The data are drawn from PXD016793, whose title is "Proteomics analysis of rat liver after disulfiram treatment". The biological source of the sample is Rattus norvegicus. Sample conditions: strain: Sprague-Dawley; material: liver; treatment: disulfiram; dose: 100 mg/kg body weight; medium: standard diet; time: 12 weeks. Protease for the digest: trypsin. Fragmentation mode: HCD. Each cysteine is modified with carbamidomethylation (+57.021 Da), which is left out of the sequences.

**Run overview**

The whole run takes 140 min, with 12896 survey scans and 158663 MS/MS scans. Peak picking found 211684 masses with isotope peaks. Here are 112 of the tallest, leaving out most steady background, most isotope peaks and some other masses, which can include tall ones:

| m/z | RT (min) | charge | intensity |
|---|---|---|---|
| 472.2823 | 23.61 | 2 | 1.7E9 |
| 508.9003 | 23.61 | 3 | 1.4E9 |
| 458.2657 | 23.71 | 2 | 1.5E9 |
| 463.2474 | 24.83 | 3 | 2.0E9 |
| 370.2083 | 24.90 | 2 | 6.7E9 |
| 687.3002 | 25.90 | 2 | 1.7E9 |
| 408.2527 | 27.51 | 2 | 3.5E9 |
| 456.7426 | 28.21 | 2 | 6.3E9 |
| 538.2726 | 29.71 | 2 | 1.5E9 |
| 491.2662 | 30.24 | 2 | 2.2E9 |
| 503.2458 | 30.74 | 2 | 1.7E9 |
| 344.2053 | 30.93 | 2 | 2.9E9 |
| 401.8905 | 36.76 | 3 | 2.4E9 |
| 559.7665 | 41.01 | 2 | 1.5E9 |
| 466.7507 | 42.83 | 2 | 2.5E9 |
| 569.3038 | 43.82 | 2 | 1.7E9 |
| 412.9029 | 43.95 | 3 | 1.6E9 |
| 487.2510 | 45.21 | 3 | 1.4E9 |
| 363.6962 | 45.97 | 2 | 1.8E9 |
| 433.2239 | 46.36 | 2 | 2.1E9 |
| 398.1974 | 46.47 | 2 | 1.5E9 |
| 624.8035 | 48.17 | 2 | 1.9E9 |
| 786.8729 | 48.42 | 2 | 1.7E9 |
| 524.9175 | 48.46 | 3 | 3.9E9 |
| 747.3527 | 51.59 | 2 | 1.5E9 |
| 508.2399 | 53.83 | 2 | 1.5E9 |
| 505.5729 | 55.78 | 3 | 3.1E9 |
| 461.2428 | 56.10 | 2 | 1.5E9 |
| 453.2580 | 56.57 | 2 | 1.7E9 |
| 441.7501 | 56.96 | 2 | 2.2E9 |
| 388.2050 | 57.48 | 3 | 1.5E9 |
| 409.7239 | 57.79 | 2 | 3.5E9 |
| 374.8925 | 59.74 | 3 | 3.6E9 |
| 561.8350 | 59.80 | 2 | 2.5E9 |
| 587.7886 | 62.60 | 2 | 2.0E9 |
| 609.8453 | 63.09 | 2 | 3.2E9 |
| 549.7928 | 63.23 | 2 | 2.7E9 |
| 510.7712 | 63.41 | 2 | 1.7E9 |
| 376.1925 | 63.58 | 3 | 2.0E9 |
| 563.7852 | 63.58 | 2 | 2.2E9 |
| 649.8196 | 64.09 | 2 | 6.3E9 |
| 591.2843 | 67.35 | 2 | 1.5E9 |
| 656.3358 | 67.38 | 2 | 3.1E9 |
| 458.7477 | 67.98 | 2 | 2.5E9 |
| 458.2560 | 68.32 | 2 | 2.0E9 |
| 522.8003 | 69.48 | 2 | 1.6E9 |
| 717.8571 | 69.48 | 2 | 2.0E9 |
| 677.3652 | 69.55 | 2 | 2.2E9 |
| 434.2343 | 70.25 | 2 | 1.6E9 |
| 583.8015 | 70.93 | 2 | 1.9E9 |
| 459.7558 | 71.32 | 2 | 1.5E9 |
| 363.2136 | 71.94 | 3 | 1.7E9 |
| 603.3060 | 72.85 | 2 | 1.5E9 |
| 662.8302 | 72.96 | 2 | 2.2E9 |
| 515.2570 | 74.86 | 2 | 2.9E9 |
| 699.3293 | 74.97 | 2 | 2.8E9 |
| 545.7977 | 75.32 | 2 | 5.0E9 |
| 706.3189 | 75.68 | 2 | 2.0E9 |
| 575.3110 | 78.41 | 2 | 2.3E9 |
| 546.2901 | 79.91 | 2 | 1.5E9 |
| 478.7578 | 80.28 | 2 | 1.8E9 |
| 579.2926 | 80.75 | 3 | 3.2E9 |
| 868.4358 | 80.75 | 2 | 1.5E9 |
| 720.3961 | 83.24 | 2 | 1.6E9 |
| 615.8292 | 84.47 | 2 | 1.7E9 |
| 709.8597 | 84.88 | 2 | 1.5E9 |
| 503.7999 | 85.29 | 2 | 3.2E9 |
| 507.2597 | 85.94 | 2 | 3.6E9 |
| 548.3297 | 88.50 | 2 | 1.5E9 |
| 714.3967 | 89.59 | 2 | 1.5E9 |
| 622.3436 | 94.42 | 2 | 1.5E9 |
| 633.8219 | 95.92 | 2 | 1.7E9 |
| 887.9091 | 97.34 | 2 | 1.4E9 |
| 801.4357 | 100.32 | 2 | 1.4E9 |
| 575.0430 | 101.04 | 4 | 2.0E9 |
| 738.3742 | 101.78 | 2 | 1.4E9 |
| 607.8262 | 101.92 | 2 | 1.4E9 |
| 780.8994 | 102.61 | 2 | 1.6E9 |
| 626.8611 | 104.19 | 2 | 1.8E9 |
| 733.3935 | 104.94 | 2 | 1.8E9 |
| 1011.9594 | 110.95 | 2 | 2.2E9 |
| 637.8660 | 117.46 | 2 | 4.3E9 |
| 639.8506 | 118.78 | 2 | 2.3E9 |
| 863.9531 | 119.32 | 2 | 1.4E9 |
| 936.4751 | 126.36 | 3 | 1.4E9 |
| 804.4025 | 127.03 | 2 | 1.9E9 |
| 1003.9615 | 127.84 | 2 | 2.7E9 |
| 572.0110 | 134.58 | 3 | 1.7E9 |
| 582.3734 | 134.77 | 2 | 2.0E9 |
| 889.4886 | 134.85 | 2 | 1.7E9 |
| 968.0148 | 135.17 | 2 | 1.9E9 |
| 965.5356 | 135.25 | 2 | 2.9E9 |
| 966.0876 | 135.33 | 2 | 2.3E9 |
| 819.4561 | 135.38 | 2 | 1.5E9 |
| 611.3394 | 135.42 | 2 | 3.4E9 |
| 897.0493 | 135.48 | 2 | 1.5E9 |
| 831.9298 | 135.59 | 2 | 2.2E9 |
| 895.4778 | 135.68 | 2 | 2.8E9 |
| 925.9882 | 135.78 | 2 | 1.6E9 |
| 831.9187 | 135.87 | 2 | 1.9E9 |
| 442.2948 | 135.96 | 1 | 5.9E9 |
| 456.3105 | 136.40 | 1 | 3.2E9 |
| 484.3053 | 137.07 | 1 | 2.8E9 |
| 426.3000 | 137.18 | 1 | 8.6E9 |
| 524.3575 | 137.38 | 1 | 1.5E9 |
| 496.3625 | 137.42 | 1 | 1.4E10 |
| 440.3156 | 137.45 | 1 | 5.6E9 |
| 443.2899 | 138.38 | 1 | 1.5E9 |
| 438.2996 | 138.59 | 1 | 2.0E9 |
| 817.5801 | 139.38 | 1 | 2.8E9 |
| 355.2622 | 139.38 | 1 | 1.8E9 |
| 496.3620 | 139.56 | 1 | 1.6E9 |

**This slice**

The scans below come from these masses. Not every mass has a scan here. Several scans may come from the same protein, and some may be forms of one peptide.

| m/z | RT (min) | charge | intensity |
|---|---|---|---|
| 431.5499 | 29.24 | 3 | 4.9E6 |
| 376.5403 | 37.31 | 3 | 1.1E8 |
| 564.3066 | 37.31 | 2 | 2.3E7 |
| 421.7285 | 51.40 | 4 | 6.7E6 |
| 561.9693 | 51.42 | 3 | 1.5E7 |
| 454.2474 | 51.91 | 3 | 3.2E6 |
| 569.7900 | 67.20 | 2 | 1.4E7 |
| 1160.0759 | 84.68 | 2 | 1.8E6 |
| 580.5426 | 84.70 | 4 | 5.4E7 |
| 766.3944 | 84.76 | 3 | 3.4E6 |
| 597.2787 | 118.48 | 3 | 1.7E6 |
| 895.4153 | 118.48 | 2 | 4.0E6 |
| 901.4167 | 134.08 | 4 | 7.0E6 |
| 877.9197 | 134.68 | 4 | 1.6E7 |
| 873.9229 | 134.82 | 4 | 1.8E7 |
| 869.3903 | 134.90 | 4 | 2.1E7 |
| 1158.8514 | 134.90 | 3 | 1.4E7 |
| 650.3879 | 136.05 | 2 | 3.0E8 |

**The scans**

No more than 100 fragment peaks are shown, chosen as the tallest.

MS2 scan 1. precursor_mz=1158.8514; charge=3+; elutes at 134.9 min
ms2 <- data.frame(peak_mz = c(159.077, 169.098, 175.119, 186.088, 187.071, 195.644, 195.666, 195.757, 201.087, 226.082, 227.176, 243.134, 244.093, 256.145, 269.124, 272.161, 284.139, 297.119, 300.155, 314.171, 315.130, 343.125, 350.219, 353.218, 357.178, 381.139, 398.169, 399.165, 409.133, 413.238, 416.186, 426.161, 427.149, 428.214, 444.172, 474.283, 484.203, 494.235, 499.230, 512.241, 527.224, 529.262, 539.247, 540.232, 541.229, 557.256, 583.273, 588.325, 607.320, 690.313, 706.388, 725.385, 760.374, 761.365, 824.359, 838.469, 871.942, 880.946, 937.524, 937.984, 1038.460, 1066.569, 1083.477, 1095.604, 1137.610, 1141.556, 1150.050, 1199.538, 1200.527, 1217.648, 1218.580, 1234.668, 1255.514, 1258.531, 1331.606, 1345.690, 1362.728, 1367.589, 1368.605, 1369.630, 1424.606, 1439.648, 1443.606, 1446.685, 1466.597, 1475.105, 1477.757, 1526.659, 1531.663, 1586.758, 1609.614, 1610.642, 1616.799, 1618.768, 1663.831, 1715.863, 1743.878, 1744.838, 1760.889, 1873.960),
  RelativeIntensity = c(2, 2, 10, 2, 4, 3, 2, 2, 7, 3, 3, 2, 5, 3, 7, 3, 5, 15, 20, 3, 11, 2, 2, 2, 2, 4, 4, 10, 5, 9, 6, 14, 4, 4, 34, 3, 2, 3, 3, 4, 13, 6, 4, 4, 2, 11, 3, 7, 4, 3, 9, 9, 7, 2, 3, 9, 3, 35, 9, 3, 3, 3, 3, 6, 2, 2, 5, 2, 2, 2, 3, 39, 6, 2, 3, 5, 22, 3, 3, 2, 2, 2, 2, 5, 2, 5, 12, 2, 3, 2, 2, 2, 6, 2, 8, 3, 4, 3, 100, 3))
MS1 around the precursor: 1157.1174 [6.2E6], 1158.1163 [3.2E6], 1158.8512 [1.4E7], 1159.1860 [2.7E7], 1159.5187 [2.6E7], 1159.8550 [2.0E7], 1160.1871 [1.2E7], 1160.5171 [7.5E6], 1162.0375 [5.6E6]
Best match: DAILLTDAFDFSDHCLNSALGCYDGHVYER
Estimated confidence: 0.90
From: Peroxisomal acyl-coenzyme A oxidase 2 (Acox2, P97562)
What each peak is:
159.077 a_2
175.119 y_1
187.071 b_2
272.161 a_3
300.155 b_3
413.238 b_4
760.374 y_6
1038.460 y_8
1083.477 y_18++
1200.527 y_20++
1255.514 y_10
1368.605 y_11
1424.606 y_24++
1439.648 y_12
1466.597 y_25-NH3++
1475.105 y_25++
1526.659 y_13
1531.663 y_26++
Probable second peptide in the scan: ENAEIPWDQPAEVLHNWIR/2 at m/z 1159.07, with b_2 244.093, b_3 315.130, b_4 444.172, y_3 474.283, b_5 557.256, y_4 588.325, y_5 725.385, y_6 838.469, y_9 1137.610, y_10 1234.668, y_11 1362.728, y_12 1477.757, y_13 1663.831, y_14 1760.889, y_15 1873.960

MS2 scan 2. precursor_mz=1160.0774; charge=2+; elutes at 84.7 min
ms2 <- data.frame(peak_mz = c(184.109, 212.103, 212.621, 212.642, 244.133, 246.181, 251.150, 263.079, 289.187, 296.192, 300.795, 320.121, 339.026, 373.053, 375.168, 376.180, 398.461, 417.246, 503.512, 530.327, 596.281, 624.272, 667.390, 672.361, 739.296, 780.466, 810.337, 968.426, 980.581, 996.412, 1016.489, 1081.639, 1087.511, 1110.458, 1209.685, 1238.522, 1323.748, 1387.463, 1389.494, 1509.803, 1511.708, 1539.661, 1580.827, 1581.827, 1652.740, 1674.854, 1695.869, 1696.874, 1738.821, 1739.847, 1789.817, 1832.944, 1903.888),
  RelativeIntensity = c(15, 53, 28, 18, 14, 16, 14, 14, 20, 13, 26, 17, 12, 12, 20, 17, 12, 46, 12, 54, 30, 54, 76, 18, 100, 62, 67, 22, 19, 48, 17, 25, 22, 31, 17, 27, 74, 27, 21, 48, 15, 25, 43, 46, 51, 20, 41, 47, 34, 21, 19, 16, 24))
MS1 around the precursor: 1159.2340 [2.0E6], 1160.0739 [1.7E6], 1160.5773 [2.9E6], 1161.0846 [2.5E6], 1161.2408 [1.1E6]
Best match: SGVDQHDAWNQTTVIHLQAAK
Estimated confidence: 0.99
From: Peroxisomal acyl-coenzyme A oxidase 2 (Acox2, P97562)
What each peak is:
244.133 b_3
251.150 internal-IH
289.187 y_3
417.246 y_4
530.327 y_5
624.272 b_6
667.390 y_6
739.296 b_7
780.466 y_7
810.337 b_8
980.581 y_9
996.412 b_9
1081.639 y_10
1110.458 b_10
1209.685 y_11
1238.522 b_11
1323.748 y_12
1509.803 y_13
1539.661 b_14
1580.827 y_14
1581.827 y_14 M+1
1652.740 b_15
1695.869 y_15
1696.874 y_15 M+1
1789.817 b_16
1832.944 y_16

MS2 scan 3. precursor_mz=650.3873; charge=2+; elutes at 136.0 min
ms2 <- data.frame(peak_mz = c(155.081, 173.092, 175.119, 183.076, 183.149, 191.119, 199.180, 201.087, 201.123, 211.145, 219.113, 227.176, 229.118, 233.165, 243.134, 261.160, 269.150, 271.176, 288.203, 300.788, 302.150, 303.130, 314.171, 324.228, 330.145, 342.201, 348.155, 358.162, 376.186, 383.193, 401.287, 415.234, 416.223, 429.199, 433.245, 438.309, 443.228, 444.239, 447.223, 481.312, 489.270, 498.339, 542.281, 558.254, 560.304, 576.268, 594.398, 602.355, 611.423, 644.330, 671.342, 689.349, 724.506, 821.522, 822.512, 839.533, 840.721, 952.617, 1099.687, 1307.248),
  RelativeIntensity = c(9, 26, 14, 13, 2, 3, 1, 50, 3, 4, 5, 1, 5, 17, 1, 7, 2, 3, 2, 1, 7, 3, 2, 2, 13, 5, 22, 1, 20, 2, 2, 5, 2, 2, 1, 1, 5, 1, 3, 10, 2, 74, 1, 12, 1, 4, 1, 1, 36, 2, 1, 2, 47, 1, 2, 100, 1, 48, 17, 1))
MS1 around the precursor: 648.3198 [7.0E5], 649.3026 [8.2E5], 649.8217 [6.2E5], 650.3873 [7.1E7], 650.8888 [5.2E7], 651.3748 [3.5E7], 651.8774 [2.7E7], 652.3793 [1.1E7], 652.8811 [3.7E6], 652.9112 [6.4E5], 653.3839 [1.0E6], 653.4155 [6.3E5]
Best match: EAFLDLLPLIR
Estimated confidence: 0.99
From: Peroxisomal acyl-coenzyme A oxidase 2 (Acox2, P97562)
What each peak is:
173.092 a_2
175.119 y_1
183.076 b_2-H2O
183.149 internal-LP-CO
191.119 internal-AF-CO
199.180 internal-LL-CO
201.087 b_2
201.123 internal-LD-CO
211.145 internal-LP
219.113 internal-AF
227.176 internal-LL
229.118 internal-LD
233.165 internal-FL-CO
261.160 internal-FL
271.176 y_2-NH3
288.203 y_2
324.228 internal-LLP
330.145 b_3-H2O
342.201 internal-LDL
348.155 b_3
376.186 internal-FLD
401.287 y_3
443.228 b_4-H2O
447.223 internal-AFLD
481.312 y_4-NH3
489.270 internal-FLDL
498.339 y_4
558.254 b_5-H2O
576.268 b_5
594.398 y_5-NH3
611.423 y_5
671.342 b_6-H2O
689.349 b_6
724.506 y_6
821.522 y_7-H2O
822.512 y_7-NH3
839.533 y_7
952.617 y_8
1099.687 y_9

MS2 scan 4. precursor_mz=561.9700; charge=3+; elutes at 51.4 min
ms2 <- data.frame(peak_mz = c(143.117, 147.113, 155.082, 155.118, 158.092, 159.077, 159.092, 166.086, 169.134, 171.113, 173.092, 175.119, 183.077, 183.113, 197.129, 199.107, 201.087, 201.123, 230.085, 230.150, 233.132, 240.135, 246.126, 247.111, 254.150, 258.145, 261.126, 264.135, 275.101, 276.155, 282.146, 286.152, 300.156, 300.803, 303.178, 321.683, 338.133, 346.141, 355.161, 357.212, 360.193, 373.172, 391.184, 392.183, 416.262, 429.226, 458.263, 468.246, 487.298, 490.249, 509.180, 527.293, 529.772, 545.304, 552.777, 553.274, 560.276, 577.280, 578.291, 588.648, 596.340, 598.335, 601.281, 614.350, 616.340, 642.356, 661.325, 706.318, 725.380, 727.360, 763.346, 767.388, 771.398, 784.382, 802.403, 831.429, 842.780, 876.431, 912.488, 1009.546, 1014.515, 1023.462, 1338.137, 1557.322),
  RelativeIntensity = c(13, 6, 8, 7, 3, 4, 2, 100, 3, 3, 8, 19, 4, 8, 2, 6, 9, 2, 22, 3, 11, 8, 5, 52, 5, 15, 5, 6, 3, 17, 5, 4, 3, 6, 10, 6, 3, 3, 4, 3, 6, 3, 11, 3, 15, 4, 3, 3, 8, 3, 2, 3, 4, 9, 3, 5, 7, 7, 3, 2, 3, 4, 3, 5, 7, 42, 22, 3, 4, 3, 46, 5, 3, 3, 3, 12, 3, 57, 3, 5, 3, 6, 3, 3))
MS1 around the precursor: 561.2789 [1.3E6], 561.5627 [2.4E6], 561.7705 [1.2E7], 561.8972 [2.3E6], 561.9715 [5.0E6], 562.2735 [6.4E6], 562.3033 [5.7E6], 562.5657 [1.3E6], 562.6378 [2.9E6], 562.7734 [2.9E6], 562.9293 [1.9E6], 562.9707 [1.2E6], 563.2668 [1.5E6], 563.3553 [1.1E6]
Best match: EAVEKLDKEPEIQR
Estimated confidence: 0.99
From: Peroxisomal acyl-coenzyme A oxidase 2 (Acox2, P97562)
What each peak is:
158.092 y_1-NH3
173.092 a_2
175.119 y_1
183.077 b_2-H2O
201.087 b_2
282.146 b_3-H2O
286.152 y_2-NH3
300.156 b_3
303.178 y_2
321.683 y_5++
416.262 y_3
527.293 y_4-H2O
545.304 y_4
642.356 y_5
767.388 b_7-H2O
771.398 y_6
1014.515 y_8
Probable second peptide in the scan: VM[Oxidation]IGESVDEK/2 at m/z 561.77, with y_1 147.113, b_2 247.111, y_2 276.155, b_3 360.193, y_3 391.184, y_4 490.249, y_5 577.280, y_7 763.346, y_8 876.431, y_9 1023.462

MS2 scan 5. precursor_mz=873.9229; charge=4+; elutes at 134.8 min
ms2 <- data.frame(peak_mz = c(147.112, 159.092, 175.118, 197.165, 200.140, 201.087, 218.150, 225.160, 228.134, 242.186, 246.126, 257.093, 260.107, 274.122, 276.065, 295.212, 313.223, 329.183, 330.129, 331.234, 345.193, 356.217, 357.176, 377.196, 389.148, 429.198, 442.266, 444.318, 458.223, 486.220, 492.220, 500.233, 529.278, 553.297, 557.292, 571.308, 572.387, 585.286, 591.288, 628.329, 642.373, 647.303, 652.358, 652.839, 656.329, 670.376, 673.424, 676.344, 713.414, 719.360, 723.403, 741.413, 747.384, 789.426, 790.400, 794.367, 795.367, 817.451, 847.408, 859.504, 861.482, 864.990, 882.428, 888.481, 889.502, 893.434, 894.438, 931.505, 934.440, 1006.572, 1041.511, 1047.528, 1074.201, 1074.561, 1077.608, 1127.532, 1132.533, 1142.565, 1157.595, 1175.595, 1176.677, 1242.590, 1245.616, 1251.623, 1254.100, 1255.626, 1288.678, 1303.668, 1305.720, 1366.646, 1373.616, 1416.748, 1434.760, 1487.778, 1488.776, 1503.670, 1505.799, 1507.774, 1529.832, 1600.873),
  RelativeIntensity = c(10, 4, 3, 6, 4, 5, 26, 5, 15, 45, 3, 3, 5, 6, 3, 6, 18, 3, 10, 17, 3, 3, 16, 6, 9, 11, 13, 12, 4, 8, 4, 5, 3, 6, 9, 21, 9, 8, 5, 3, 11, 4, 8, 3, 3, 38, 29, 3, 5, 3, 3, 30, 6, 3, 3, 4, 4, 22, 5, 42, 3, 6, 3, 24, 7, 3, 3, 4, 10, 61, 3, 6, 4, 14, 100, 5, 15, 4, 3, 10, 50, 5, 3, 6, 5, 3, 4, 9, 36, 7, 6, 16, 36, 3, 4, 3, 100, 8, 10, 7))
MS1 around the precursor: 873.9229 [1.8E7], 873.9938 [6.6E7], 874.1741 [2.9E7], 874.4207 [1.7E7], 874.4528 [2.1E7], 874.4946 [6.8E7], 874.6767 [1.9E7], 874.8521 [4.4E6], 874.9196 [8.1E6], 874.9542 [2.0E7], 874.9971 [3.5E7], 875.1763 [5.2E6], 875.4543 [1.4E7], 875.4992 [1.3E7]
Best match: LCDLYALHGVLTNSGDFLHDGFLSGAQVDMAR
Estimated confidence: 0.90
From: Peroxisomal acyl-coenzyme A oxidase 2 (Acox2, P97562)
What each peak is:
175.118 y_1
246.126 a_2
274.122 b_2
377.196 y_3
389.148 b_3
492.220 y_4
591.288 y_5
628.329 b_11++
719.360 y_6
790.400 y_7
847.408 y_8
882.428 y_16++
934.440 y_9
1047.528 y_10
1142.565 b_10
1251.623 y_12
1254.100 y_24++
1255.626 b_11
1366.646 y_13

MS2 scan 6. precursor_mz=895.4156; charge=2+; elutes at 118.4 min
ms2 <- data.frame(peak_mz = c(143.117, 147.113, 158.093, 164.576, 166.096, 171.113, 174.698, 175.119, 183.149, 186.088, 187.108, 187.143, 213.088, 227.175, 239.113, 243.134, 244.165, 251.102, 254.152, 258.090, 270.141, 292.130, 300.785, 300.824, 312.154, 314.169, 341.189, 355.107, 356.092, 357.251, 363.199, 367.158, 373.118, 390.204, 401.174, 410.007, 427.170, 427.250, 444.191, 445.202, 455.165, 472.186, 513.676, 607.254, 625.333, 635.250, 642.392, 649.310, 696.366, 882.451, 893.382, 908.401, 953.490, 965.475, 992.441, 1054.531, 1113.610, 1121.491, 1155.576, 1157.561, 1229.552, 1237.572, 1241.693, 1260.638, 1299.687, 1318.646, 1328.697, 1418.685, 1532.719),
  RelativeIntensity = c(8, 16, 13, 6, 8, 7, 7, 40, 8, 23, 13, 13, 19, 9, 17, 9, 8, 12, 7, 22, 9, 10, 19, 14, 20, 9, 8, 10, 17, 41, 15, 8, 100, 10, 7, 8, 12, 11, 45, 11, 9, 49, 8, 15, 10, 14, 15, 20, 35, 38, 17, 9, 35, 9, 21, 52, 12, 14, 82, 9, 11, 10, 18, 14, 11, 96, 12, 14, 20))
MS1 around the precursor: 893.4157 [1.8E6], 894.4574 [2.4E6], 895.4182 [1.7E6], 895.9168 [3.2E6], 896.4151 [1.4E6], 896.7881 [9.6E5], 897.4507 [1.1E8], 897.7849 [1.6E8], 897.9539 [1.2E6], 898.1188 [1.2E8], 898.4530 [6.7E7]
Best match: CPDVYTTAWAYVSTR
Estimated confidence: 0.99
From: Peroxisomal acyl-coenzyme A oxidase 2 (Acox2, P97562)
What each peak is:
158.093 y_1-NH3
175.119 y_1
187.108 internal-VS
213.088 internal-PD
258.090 b_2
312.154 internal-PDV
355.107 b_3-H2O
363.199 y_3
373.118 b_3
444.191 a_4
472.186 b_4
607.254 a_5
625.333 y_5
635.250 b_5
696.366 y_6
882.451 y_7
953.490 y_8
1054.531 y_9
1155.576 y_10
1318.646 y_11
1532.719 y_13

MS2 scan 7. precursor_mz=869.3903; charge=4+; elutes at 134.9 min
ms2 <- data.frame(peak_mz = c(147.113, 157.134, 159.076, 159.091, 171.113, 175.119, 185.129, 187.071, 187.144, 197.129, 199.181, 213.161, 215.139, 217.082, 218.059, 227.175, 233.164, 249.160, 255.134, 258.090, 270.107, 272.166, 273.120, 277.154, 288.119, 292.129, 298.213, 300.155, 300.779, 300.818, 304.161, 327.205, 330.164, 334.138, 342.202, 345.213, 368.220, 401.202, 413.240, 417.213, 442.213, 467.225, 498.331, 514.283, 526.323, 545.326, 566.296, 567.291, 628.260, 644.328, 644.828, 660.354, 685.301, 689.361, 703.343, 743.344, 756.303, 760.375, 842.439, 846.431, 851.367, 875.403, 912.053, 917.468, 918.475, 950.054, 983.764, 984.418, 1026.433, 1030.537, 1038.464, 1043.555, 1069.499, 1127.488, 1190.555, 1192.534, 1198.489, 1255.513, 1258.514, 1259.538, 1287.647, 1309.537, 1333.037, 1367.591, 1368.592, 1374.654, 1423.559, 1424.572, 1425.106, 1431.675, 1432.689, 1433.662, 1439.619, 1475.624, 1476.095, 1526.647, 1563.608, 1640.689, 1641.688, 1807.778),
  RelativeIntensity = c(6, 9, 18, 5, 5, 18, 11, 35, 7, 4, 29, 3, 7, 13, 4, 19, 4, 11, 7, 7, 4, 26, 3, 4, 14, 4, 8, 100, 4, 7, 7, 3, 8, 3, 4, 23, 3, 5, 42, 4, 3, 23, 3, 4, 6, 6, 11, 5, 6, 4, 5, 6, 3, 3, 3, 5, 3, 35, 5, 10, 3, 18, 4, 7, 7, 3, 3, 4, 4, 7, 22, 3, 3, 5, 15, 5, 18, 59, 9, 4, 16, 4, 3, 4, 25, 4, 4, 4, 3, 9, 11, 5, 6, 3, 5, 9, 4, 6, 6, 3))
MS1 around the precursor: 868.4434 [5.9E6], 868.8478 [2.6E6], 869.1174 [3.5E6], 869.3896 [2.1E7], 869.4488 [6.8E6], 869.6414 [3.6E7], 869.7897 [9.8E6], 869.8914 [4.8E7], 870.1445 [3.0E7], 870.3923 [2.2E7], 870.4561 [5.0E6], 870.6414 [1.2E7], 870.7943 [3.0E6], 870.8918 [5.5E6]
Same neutral mass as scan 1, at another charge and at about the same time. The peaks in common include scan 1's b_4, y_1, y_6, y_8, y_10, y_11, y_12 and y_13.
Best match: DAILLTDAFDFSDHCLNSALGCYDGHVYER
Estimated confidence: 0.99
From: Peroxisomal acyl-coenzyme A oxidase 2 (Acox2, P97562)
What each peak is:
157.134 internal-AI-CO
159.076 a_2
171.113 internal-LG
175.119 y_1
185.129 internal-AI
187.071 b_2
187.144 internal-LT-CO
197.129 internal-LT-H2O
199.181 internal-IL-CO
215.139 internal-LT
217.082 internal-TD
218.059 internal-GC
227.175 internal-IL
270.107 internal-TDA-H2O
273.120 internal-NSA
288.119 internal-TDA
298.213 internal-AIL
300.155 b_3
304.161 y_2
330.164 internal-LTD
334.138 internal-DAF
401.202 internal-LTDA
413.240 b_4
467.225 y_3
498.331 a_5
526.323 b_5
566.296 y_4
628.260 y_10++
703.343 y_5
743.344 y_6-NH3
760.375 y_6
875.403 y_7
950.054 y_24+++
1038.464 y_8
1198.489 y_9
1255.513 y_10
1368.592 y_11
1424.572 y_24++
1439.619 y_12
1526.647 y_13
1640.689 y_14
1641.688 b_29-H2O++

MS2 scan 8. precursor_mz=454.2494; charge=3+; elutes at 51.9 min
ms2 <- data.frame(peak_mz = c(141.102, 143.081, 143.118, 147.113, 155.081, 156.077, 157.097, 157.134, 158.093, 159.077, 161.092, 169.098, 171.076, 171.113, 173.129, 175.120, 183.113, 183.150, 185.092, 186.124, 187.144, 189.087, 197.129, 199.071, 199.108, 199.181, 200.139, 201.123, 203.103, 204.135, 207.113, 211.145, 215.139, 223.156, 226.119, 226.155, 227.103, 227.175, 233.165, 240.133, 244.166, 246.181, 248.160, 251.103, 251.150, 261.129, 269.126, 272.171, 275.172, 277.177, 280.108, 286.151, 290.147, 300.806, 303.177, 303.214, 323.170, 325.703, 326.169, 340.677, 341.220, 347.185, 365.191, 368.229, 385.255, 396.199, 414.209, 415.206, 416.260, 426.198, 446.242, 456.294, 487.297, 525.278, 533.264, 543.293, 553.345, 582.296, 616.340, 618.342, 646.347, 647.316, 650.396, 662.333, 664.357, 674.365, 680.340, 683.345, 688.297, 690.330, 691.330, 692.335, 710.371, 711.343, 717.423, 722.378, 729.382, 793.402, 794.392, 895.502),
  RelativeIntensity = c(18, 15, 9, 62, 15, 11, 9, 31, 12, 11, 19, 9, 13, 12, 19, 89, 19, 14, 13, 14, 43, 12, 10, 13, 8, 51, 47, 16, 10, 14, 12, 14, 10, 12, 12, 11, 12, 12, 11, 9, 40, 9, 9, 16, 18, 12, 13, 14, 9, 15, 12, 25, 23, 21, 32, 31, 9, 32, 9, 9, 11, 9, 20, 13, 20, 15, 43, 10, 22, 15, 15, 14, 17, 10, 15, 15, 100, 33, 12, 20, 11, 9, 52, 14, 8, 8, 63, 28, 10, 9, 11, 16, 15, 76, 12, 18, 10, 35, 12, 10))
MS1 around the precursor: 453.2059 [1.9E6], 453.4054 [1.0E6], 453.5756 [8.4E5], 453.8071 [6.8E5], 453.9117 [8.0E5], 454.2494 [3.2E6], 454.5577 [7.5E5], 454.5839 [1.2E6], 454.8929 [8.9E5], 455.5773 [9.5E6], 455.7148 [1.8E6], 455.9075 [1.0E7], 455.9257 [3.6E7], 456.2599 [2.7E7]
Best match: ERQPAEPPAPLR
Estimated confidence: 0.99
From: Tensin 1 (Tns1, A0A8I6A656)
What each peak is:
158.093 y_1-NH3
175.120 y_1
269.126 b_2-NH3
277.177 y_5++
286.151 b_2
325.703 y_6++
368.229 y_3-NH3
385.255 y_3
396.199 b_3-H2O
414.209 b_3
426.198 internal-QPAE
456.294 y_4
553.345 y_5
582.296 b_5
616.340 y_11++
650.396 y_6
683.345 a_6
711.343 b_6

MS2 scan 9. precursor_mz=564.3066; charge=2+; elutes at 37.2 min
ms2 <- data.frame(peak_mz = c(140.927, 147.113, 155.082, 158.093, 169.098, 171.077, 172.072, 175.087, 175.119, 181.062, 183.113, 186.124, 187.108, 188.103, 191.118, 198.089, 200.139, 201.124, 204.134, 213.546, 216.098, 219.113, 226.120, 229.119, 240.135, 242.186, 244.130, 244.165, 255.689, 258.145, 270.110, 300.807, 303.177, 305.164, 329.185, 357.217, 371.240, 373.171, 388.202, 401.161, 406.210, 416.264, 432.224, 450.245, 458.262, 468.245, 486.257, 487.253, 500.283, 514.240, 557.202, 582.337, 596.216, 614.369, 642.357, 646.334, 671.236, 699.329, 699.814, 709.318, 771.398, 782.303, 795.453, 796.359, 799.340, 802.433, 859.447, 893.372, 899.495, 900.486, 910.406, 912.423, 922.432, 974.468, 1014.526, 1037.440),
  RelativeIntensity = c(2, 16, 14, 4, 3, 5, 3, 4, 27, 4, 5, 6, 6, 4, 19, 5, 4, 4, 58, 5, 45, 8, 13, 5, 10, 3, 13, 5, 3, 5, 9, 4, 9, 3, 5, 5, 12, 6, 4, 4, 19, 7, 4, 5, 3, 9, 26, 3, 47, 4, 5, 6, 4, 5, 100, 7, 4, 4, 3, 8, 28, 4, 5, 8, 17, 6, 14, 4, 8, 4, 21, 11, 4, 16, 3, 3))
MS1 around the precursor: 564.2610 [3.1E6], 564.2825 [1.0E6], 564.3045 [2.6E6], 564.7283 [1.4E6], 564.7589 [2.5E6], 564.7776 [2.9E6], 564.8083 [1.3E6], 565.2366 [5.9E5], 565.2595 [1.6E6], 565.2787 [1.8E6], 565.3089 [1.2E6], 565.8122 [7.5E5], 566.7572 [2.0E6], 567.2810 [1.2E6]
Against scan 4, the neutral mass is about 556.29 Da lighter. Shared peaks include scan 4's y_1, y_2, y_3, y_5, y_6 and y_8.
Best match: LDKEPEIQR
Estimated confidence: 0.99
From: Peroxisomal acyl-coenzyme A oxidase 2 (Acox2, P97562)
What each peak is:
158.093 y_1-NH3
175.119 y_1
201.124 a_2
229.119 b_2
303.177 y_2
357.217 b_3
373.171 internal-DKE
416.264 y_3
450.245 y_7++
458.262 a_4
468.245 b_4-H2O
486.257 b_4
642.357 y_5
771.398 y_6
899.495 y_7
1014.526 y_8

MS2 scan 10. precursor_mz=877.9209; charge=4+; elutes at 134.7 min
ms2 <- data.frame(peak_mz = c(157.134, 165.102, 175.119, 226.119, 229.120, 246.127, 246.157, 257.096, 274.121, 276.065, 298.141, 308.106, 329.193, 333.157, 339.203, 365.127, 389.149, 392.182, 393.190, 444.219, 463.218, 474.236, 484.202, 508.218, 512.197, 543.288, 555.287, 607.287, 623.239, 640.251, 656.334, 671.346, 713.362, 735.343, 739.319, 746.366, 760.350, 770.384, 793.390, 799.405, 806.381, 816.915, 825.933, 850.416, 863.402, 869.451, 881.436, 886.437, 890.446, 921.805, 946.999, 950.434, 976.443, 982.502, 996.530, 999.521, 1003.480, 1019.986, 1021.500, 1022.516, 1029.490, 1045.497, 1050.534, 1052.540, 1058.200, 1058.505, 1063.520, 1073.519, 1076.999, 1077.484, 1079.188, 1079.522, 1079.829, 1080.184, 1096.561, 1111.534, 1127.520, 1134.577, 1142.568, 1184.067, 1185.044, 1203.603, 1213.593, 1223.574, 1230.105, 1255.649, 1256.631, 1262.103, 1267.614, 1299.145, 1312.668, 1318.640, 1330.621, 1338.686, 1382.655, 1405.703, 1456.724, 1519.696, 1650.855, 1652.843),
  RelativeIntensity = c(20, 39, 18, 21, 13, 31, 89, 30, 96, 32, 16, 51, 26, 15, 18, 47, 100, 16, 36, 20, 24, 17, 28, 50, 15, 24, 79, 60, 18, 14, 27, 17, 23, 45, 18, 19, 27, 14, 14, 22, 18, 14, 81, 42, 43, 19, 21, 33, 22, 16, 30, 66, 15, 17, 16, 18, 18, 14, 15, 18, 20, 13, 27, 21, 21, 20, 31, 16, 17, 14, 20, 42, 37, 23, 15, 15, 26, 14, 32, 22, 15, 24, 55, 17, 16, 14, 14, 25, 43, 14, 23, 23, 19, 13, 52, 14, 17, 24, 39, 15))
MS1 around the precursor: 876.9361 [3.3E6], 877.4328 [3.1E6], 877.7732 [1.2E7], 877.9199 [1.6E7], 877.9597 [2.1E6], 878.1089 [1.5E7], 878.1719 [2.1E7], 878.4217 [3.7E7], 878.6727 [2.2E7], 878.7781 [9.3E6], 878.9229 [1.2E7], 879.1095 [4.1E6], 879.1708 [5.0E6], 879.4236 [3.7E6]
Relative to scan 5, the neutral mass is about 15.99 Da heavier. The peaks in common include scan 5's b_2, b_3, b_10, b_11 and y_1. Shifted by that mass: scan 5's y_3 to 393.190, y_4 to 508.218, y_5 to 607.287, y_6 to 735.343, y_7 to 806.381.
Best match: LCDLYALHGVLTNSGDFLHDGFLSGAQVDM[Oxidation]AR
Estimated confidence: 0.99
From: Peroxisomal acyl-coenzyme A oxidase 2 (Acox2, P97562)
What each peak is:
175.119 y_1
229.120 internal-DL
246.127 a_2
246.157 y_2
274.121 b_2
276.065 internal-CD
329.193 y_3-CH4SO
389.149 b_3
392.182 internal-DLY
393.190 y_3
444.219 y_4-CH4SO
463.218 internal-DLYA
508.218 y_4
543.288 y_5-CH4SO
607.287 y_5
671.346 y_6-CH4SO
735.343 y_6
760.350 y_14++
770.384 b_14-H2O++
799.405 y_8-CH4SO
806.381 y_7
863.402 y_8
886.437 y_9-CH4SO
950.434 y_9
976.443 y_18++
999.521 y_10-CH4SO
1045.497 y_10-H2O
1063.520 y_10
1076.999 y_20++
1079.188 y_30+++
1079.522 y_30+++ M+1
1127.520 y_21++
1142.568 b_10
1184.067 y_22++
1223.574 b_22++
1230.105 y_24-CH4SO++
1255.649 b_11
1262.103 y_24++
1267.614 y_12
1318.640 y_13-CH4SO
1330.621 y_25++
1338.686 b_12-H2O
1382.655 y_13
1519.696 y_14
Probable second peptide in the scan: FCGFQVLEPQLVYSIGHTPPDAR/3 at m/z 877.77, with b_2 308.106, b_3 365.127, b_4 512.197, y_5 555.287, b_5 640.251, y_6 656.334, b_6 739.319, y_7 793.390, y_8 850.416, y_10 1050.534, y_11 1213.593, y_12 1312.668, y_15 1650.855

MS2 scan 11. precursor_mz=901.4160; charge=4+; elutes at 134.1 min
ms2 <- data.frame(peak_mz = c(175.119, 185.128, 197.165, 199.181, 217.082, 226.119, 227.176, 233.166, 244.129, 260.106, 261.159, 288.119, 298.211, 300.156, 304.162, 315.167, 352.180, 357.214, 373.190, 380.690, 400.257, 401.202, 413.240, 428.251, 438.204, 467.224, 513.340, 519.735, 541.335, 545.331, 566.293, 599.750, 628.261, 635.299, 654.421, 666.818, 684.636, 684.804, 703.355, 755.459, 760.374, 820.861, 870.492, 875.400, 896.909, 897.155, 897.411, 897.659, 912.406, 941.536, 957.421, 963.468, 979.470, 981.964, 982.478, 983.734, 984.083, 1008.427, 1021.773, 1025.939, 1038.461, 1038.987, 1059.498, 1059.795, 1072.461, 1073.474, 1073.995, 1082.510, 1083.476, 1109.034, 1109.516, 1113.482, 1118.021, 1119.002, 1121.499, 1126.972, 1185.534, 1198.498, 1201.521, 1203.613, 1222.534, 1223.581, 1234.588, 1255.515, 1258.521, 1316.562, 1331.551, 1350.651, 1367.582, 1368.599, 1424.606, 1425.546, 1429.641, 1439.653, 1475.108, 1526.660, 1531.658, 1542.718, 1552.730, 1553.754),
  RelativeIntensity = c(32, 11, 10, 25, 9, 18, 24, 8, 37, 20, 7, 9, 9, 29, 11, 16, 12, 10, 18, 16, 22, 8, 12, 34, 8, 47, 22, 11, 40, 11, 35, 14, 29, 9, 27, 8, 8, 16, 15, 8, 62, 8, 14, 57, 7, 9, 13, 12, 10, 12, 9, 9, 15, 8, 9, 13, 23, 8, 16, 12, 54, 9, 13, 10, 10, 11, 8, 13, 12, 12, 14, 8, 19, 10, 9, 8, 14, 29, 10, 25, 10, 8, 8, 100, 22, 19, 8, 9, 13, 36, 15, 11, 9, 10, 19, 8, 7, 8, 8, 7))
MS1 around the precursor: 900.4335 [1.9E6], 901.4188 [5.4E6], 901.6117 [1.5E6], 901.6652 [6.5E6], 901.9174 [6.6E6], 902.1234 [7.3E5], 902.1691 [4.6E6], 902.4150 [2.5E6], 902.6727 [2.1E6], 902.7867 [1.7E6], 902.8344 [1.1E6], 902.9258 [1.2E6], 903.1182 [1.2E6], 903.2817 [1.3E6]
Compared with scan 1, the neutral mass is about 128.10 Da heavier. Shared peaks include scan 1's y_8, y_10, y_11, y_12, y_13, y_24++, y_25++ and y_26++. Shifted by that mass: scan 1's b_2 to 315.167 (b_3 here), b_3 to 428.251 (b_4 here), b_4 to 541.335 (b_5 here).
Best match: KDAILLTDAFDFSDHCLNSALGCYDGHVYER
Estimated confidence: 0.99
From: Peroxisomal acyl-coenzyme A oxidase 2 (Acox2, P97562)
What each peak is:
175.119 y_1
185.128 internal-AI
199.181 internal-IL-CO
217.082 internal-TD
226.119 b_2-H2O
227.176 internal-IL
244.129 b_2
288.119 internal-TDA
298.211 internal-AIL
300.156 internal-DAI
304.162 y_2
315.167 b_3
352.180 y_5++
380.690 y_6++
400.257 a_4
401.202 internal-LTDA
413.240 internal-DAIL
428.251 b_4
438.204 y_7++
467.224 y_3
513.340 a_5
519.735 y_8++
541.335 b_5
566.293 y_4
599.750 y_9++
628.261 y_10++
654.421 b_6
684.804 y_11++
703.355 y_5
755.459 b_7
760.374 y_6
820.861 y_14++
870.492 b_8
875.400 y_7
896.909 precursor-H2O++++
897.155 precursor-NH3++++
897.411 precursor-NH3++++ M+1
897.659 precursor-NH3++++ M+2
941.536 b_9
957.421 y_16++
981.964 b_17++
983.734 y_25+++
1025.939 y_17++
1038.461 y_8
1038.987 b_18++
1073.995 b_19-NH3++
1082.510 b_19++
1109.516 b_20-NH3++
1118.021 b_20++
1126.972 y_19++
1198.498 y_9
1203.613 b_11
1255.515 y_10
1331.551 y_22++
1368.599 y_11
1424.606 y_24++
1439.653 y_12
1475.108 y_25++
1526.660 y_13
1531.658 y_26++

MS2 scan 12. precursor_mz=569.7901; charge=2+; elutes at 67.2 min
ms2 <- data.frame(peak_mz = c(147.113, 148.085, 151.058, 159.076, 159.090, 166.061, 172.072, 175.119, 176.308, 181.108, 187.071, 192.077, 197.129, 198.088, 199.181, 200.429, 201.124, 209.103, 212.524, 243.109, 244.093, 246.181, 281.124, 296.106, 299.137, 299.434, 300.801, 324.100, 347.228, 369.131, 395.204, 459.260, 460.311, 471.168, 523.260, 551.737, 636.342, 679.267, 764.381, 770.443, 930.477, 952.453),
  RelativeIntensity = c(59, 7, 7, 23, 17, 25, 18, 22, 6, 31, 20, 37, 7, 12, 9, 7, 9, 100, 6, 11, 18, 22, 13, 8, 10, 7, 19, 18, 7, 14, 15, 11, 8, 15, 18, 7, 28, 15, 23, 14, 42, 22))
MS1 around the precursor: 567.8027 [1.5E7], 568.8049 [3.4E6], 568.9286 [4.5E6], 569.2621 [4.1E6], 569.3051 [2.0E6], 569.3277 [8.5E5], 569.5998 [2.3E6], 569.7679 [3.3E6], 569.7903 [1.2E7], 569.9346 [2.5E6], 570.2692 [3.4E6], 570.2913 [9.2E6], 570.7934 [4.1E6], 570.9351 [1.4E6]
Best match: AHCYFITVK
Estimated confidence: 0.99
From: Peroxisomal acyl-coenzyme A oxidase 2 (Acox2, P97562)
What each peak is:
147.113 y_1
181.108 a_2
209.103 b_2
246.181 y_2
347.228 y_3
369.131 b_3
460.311 y_4
471.168 internal-CYF
679.267 b_5
770.443 y_6
930.477 y_7

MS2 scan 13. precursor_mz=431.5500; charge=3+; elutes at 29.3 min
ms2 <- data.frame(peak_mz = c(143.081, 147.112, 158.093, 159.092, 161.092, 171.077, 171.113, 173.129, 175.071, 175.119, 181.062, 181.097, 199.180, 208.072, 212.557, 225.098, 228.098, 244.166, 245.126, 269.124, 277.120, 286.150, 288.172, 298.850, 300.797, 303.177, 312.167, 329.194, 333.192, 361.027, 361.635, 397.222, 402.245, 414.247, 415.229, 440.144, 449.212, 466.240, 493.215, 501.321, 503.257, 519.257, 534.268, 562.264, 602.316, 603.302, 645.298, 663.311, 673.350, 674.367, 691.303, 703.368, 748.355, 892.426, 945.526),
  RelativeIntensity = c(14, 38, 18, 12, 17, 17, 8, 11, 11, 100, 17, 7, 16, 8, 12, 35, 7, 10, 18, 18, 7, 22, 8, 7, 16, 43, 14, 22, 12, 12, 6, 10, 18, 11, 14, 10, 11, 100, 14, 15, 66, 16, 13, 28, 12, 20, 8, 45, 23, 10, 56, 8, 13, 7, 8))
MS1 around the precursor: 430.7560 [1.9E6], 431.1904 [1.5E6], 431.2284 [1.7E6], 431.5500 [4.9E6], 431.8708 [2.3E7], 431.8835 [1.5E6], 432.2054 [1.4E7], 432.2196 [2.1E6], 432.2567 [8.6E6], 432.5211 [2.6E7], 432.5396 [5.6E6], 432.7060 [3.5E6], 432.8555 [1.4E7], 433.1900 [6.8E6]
Best match: SHPGGGPTVSSPGR
Estimated confidence: 0.99
From: Tensin 1 (Tns1, A0A8I6A656)
What each peak is:
158.093 y_1-NH3
175.119 y_1
225.098 b_2
269.124 internal-PGGG
312.167 y_3-NH3
329.194 y_3
493.215 b_6
503.257 y_5
602.316 y_6
603.302 y_13++
691.303 b_8
703.368 y_7

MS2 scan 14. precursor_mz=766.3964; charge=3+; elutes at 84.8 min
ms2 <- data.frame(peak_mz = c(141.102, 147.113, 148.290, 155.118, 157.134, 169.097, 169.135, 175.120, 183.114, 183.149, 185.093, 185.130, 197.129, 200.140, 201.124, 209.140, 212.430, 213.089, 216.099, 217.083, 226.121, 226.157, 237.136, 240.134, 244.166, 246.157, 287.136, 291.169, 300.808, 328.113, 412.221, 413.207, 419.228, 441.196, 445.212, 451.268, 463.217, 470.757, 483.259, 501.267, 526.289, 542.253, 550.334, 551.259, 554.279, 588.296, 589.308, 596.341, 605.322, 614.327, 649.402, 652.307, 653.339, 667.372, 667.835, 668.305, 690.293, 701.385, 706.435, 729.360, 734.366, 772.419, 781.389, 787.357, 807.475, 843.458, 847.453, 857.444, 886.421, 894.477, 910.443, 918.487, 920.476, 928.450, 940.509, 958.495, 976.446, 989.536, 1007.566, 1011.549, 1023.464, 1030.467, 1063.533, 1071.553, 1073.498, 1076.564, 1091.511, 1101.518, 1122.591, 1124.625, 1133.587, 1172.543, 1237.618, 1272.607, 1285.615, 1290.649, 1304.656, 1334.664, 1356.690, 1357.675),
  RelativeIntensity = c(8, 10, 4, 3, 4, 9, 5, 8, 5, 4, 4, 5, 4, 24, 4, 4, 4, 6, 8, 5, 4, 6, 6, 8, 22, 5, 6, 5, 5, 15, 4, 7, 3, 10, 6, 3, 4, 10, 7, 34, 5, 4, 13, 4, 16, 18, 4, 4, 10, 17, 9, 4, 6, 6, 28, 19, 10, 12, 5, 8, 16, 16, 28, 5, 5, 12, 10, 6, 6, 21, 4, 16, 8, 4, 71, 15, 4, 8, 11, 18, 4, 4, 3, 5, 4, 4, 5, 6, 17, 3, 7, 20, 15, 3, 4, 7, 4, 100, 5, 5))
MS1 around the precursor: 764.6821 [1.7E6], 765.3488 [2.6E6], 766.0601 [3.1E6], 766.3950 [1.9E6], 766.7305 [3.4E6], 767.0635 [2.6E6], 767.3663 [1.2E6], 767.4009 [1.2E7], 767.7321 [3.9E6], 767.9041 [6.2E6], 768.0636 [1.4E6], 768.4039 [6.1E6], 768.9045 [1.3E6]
Best match: TDKTDEPVSGAAIAPAALSPQEK as its M+1 isotope
Estimated confidence: 0.99
From: Tensin 1 (Tns1, A0A8I6A656)
What each peak is:
147.113 y_1
216.099 internal-SGA
217.083 b_2
240.134 internal-APA
287.136 internal-SGAA
412.221 internal-PVSGA
441.196 internal-DEPV
470.757 y_9++
483.259 y_4-H2O
501.267 y_4
542.253 b_11-H2O++
551.259 b_11++
588.296 y_5
690.293 b_6
701.385 y_6
772.419 y_7
787.357 b_7
843.458 y_8
886.421 b_8
940.509 y_9
1011.549 y_10
1030.467 b_10
1101.518 b_11
1124.625 y_11
1172.543 b_12
1285.615 b_13

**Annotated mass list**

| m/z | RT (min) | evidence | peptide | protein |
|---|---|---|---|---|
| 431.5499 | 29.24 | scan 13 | SHPGGGPTVSSPGR | Tns1 |
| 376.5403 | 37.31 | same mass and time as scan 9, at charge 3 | LDKEPEIQR | Acox2 |
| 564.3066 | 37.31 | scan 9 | LDKEPEIQR | Acox2 |
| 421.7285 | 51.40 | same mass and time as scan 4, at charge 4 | EAVEKLDKEPEIQR | Acox2 |
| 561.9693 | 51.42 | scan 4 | EAVEKLDKEPEIQR | Acox2 |
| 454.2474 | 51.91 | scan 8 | ERQPAEPPAPLR | Tns1 |
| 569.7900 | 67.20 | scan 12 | AHCYFITVK | Acox2 |
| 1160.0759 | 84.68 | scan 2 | SGVDQHDAWNQTTVIHLQAAK | Acox2 |
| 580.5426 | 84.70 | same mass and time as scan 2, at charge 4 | SGVDQHDAWNQTTVIHLQAAK | Acox2 |
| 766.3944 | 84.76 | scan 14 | TDKTDEPVSGAAIAPAALSPQEK as its M+1 isotope | Tns1 |
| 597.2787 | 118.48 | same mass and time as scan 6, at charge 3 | CPDVYTTAWAYVSTR | Acox2 |
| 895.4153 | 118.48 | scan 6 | CPDVYTTAWAYVSTR | Acox2 |
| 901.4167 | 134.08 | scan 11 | KDAILLTDAFDFSDHCLNSALGCYDGHVYER | Acox2 |
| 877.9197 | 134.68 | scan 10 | LCDLYALHGVLTNSGDFLHDGFLSGAQVDM[Oxidation]AR | Acox2 |
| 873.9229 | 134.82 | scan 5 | LCDLYALHGVLTNSGDFLHDGFLSGAQVDMAR | Acox2 |
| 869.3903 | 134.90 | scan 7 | DAILLTDAFDFSDHCLNSALGCYDGHVYER | Acox2 |
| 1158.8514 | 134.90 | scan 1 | DAILLTDAFDFSDHCLNSALGCYDGHVYER | Acox2 |
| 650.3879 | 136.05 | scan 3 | EAFLDLLPLIR | Acox2 |

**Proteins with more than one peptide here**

- Scans 1, 2, 3, 4, 5, 6, 7, 9, 10, 11 and 12: 9 peptides of Peroxisomal acyl-coenzyme A oxidase 2 (Acox2, P97562). These scans cover residues 495-509, 524-553, 557-570 and 575-648 of its 681 residues.
- Scans 8, 13 and 14: 3 peptides of Tensin 1 (Tns1, A0A8I6A656). These scans cover residues 588-610, 638-651 and 1085-1096 of its 1916 residues.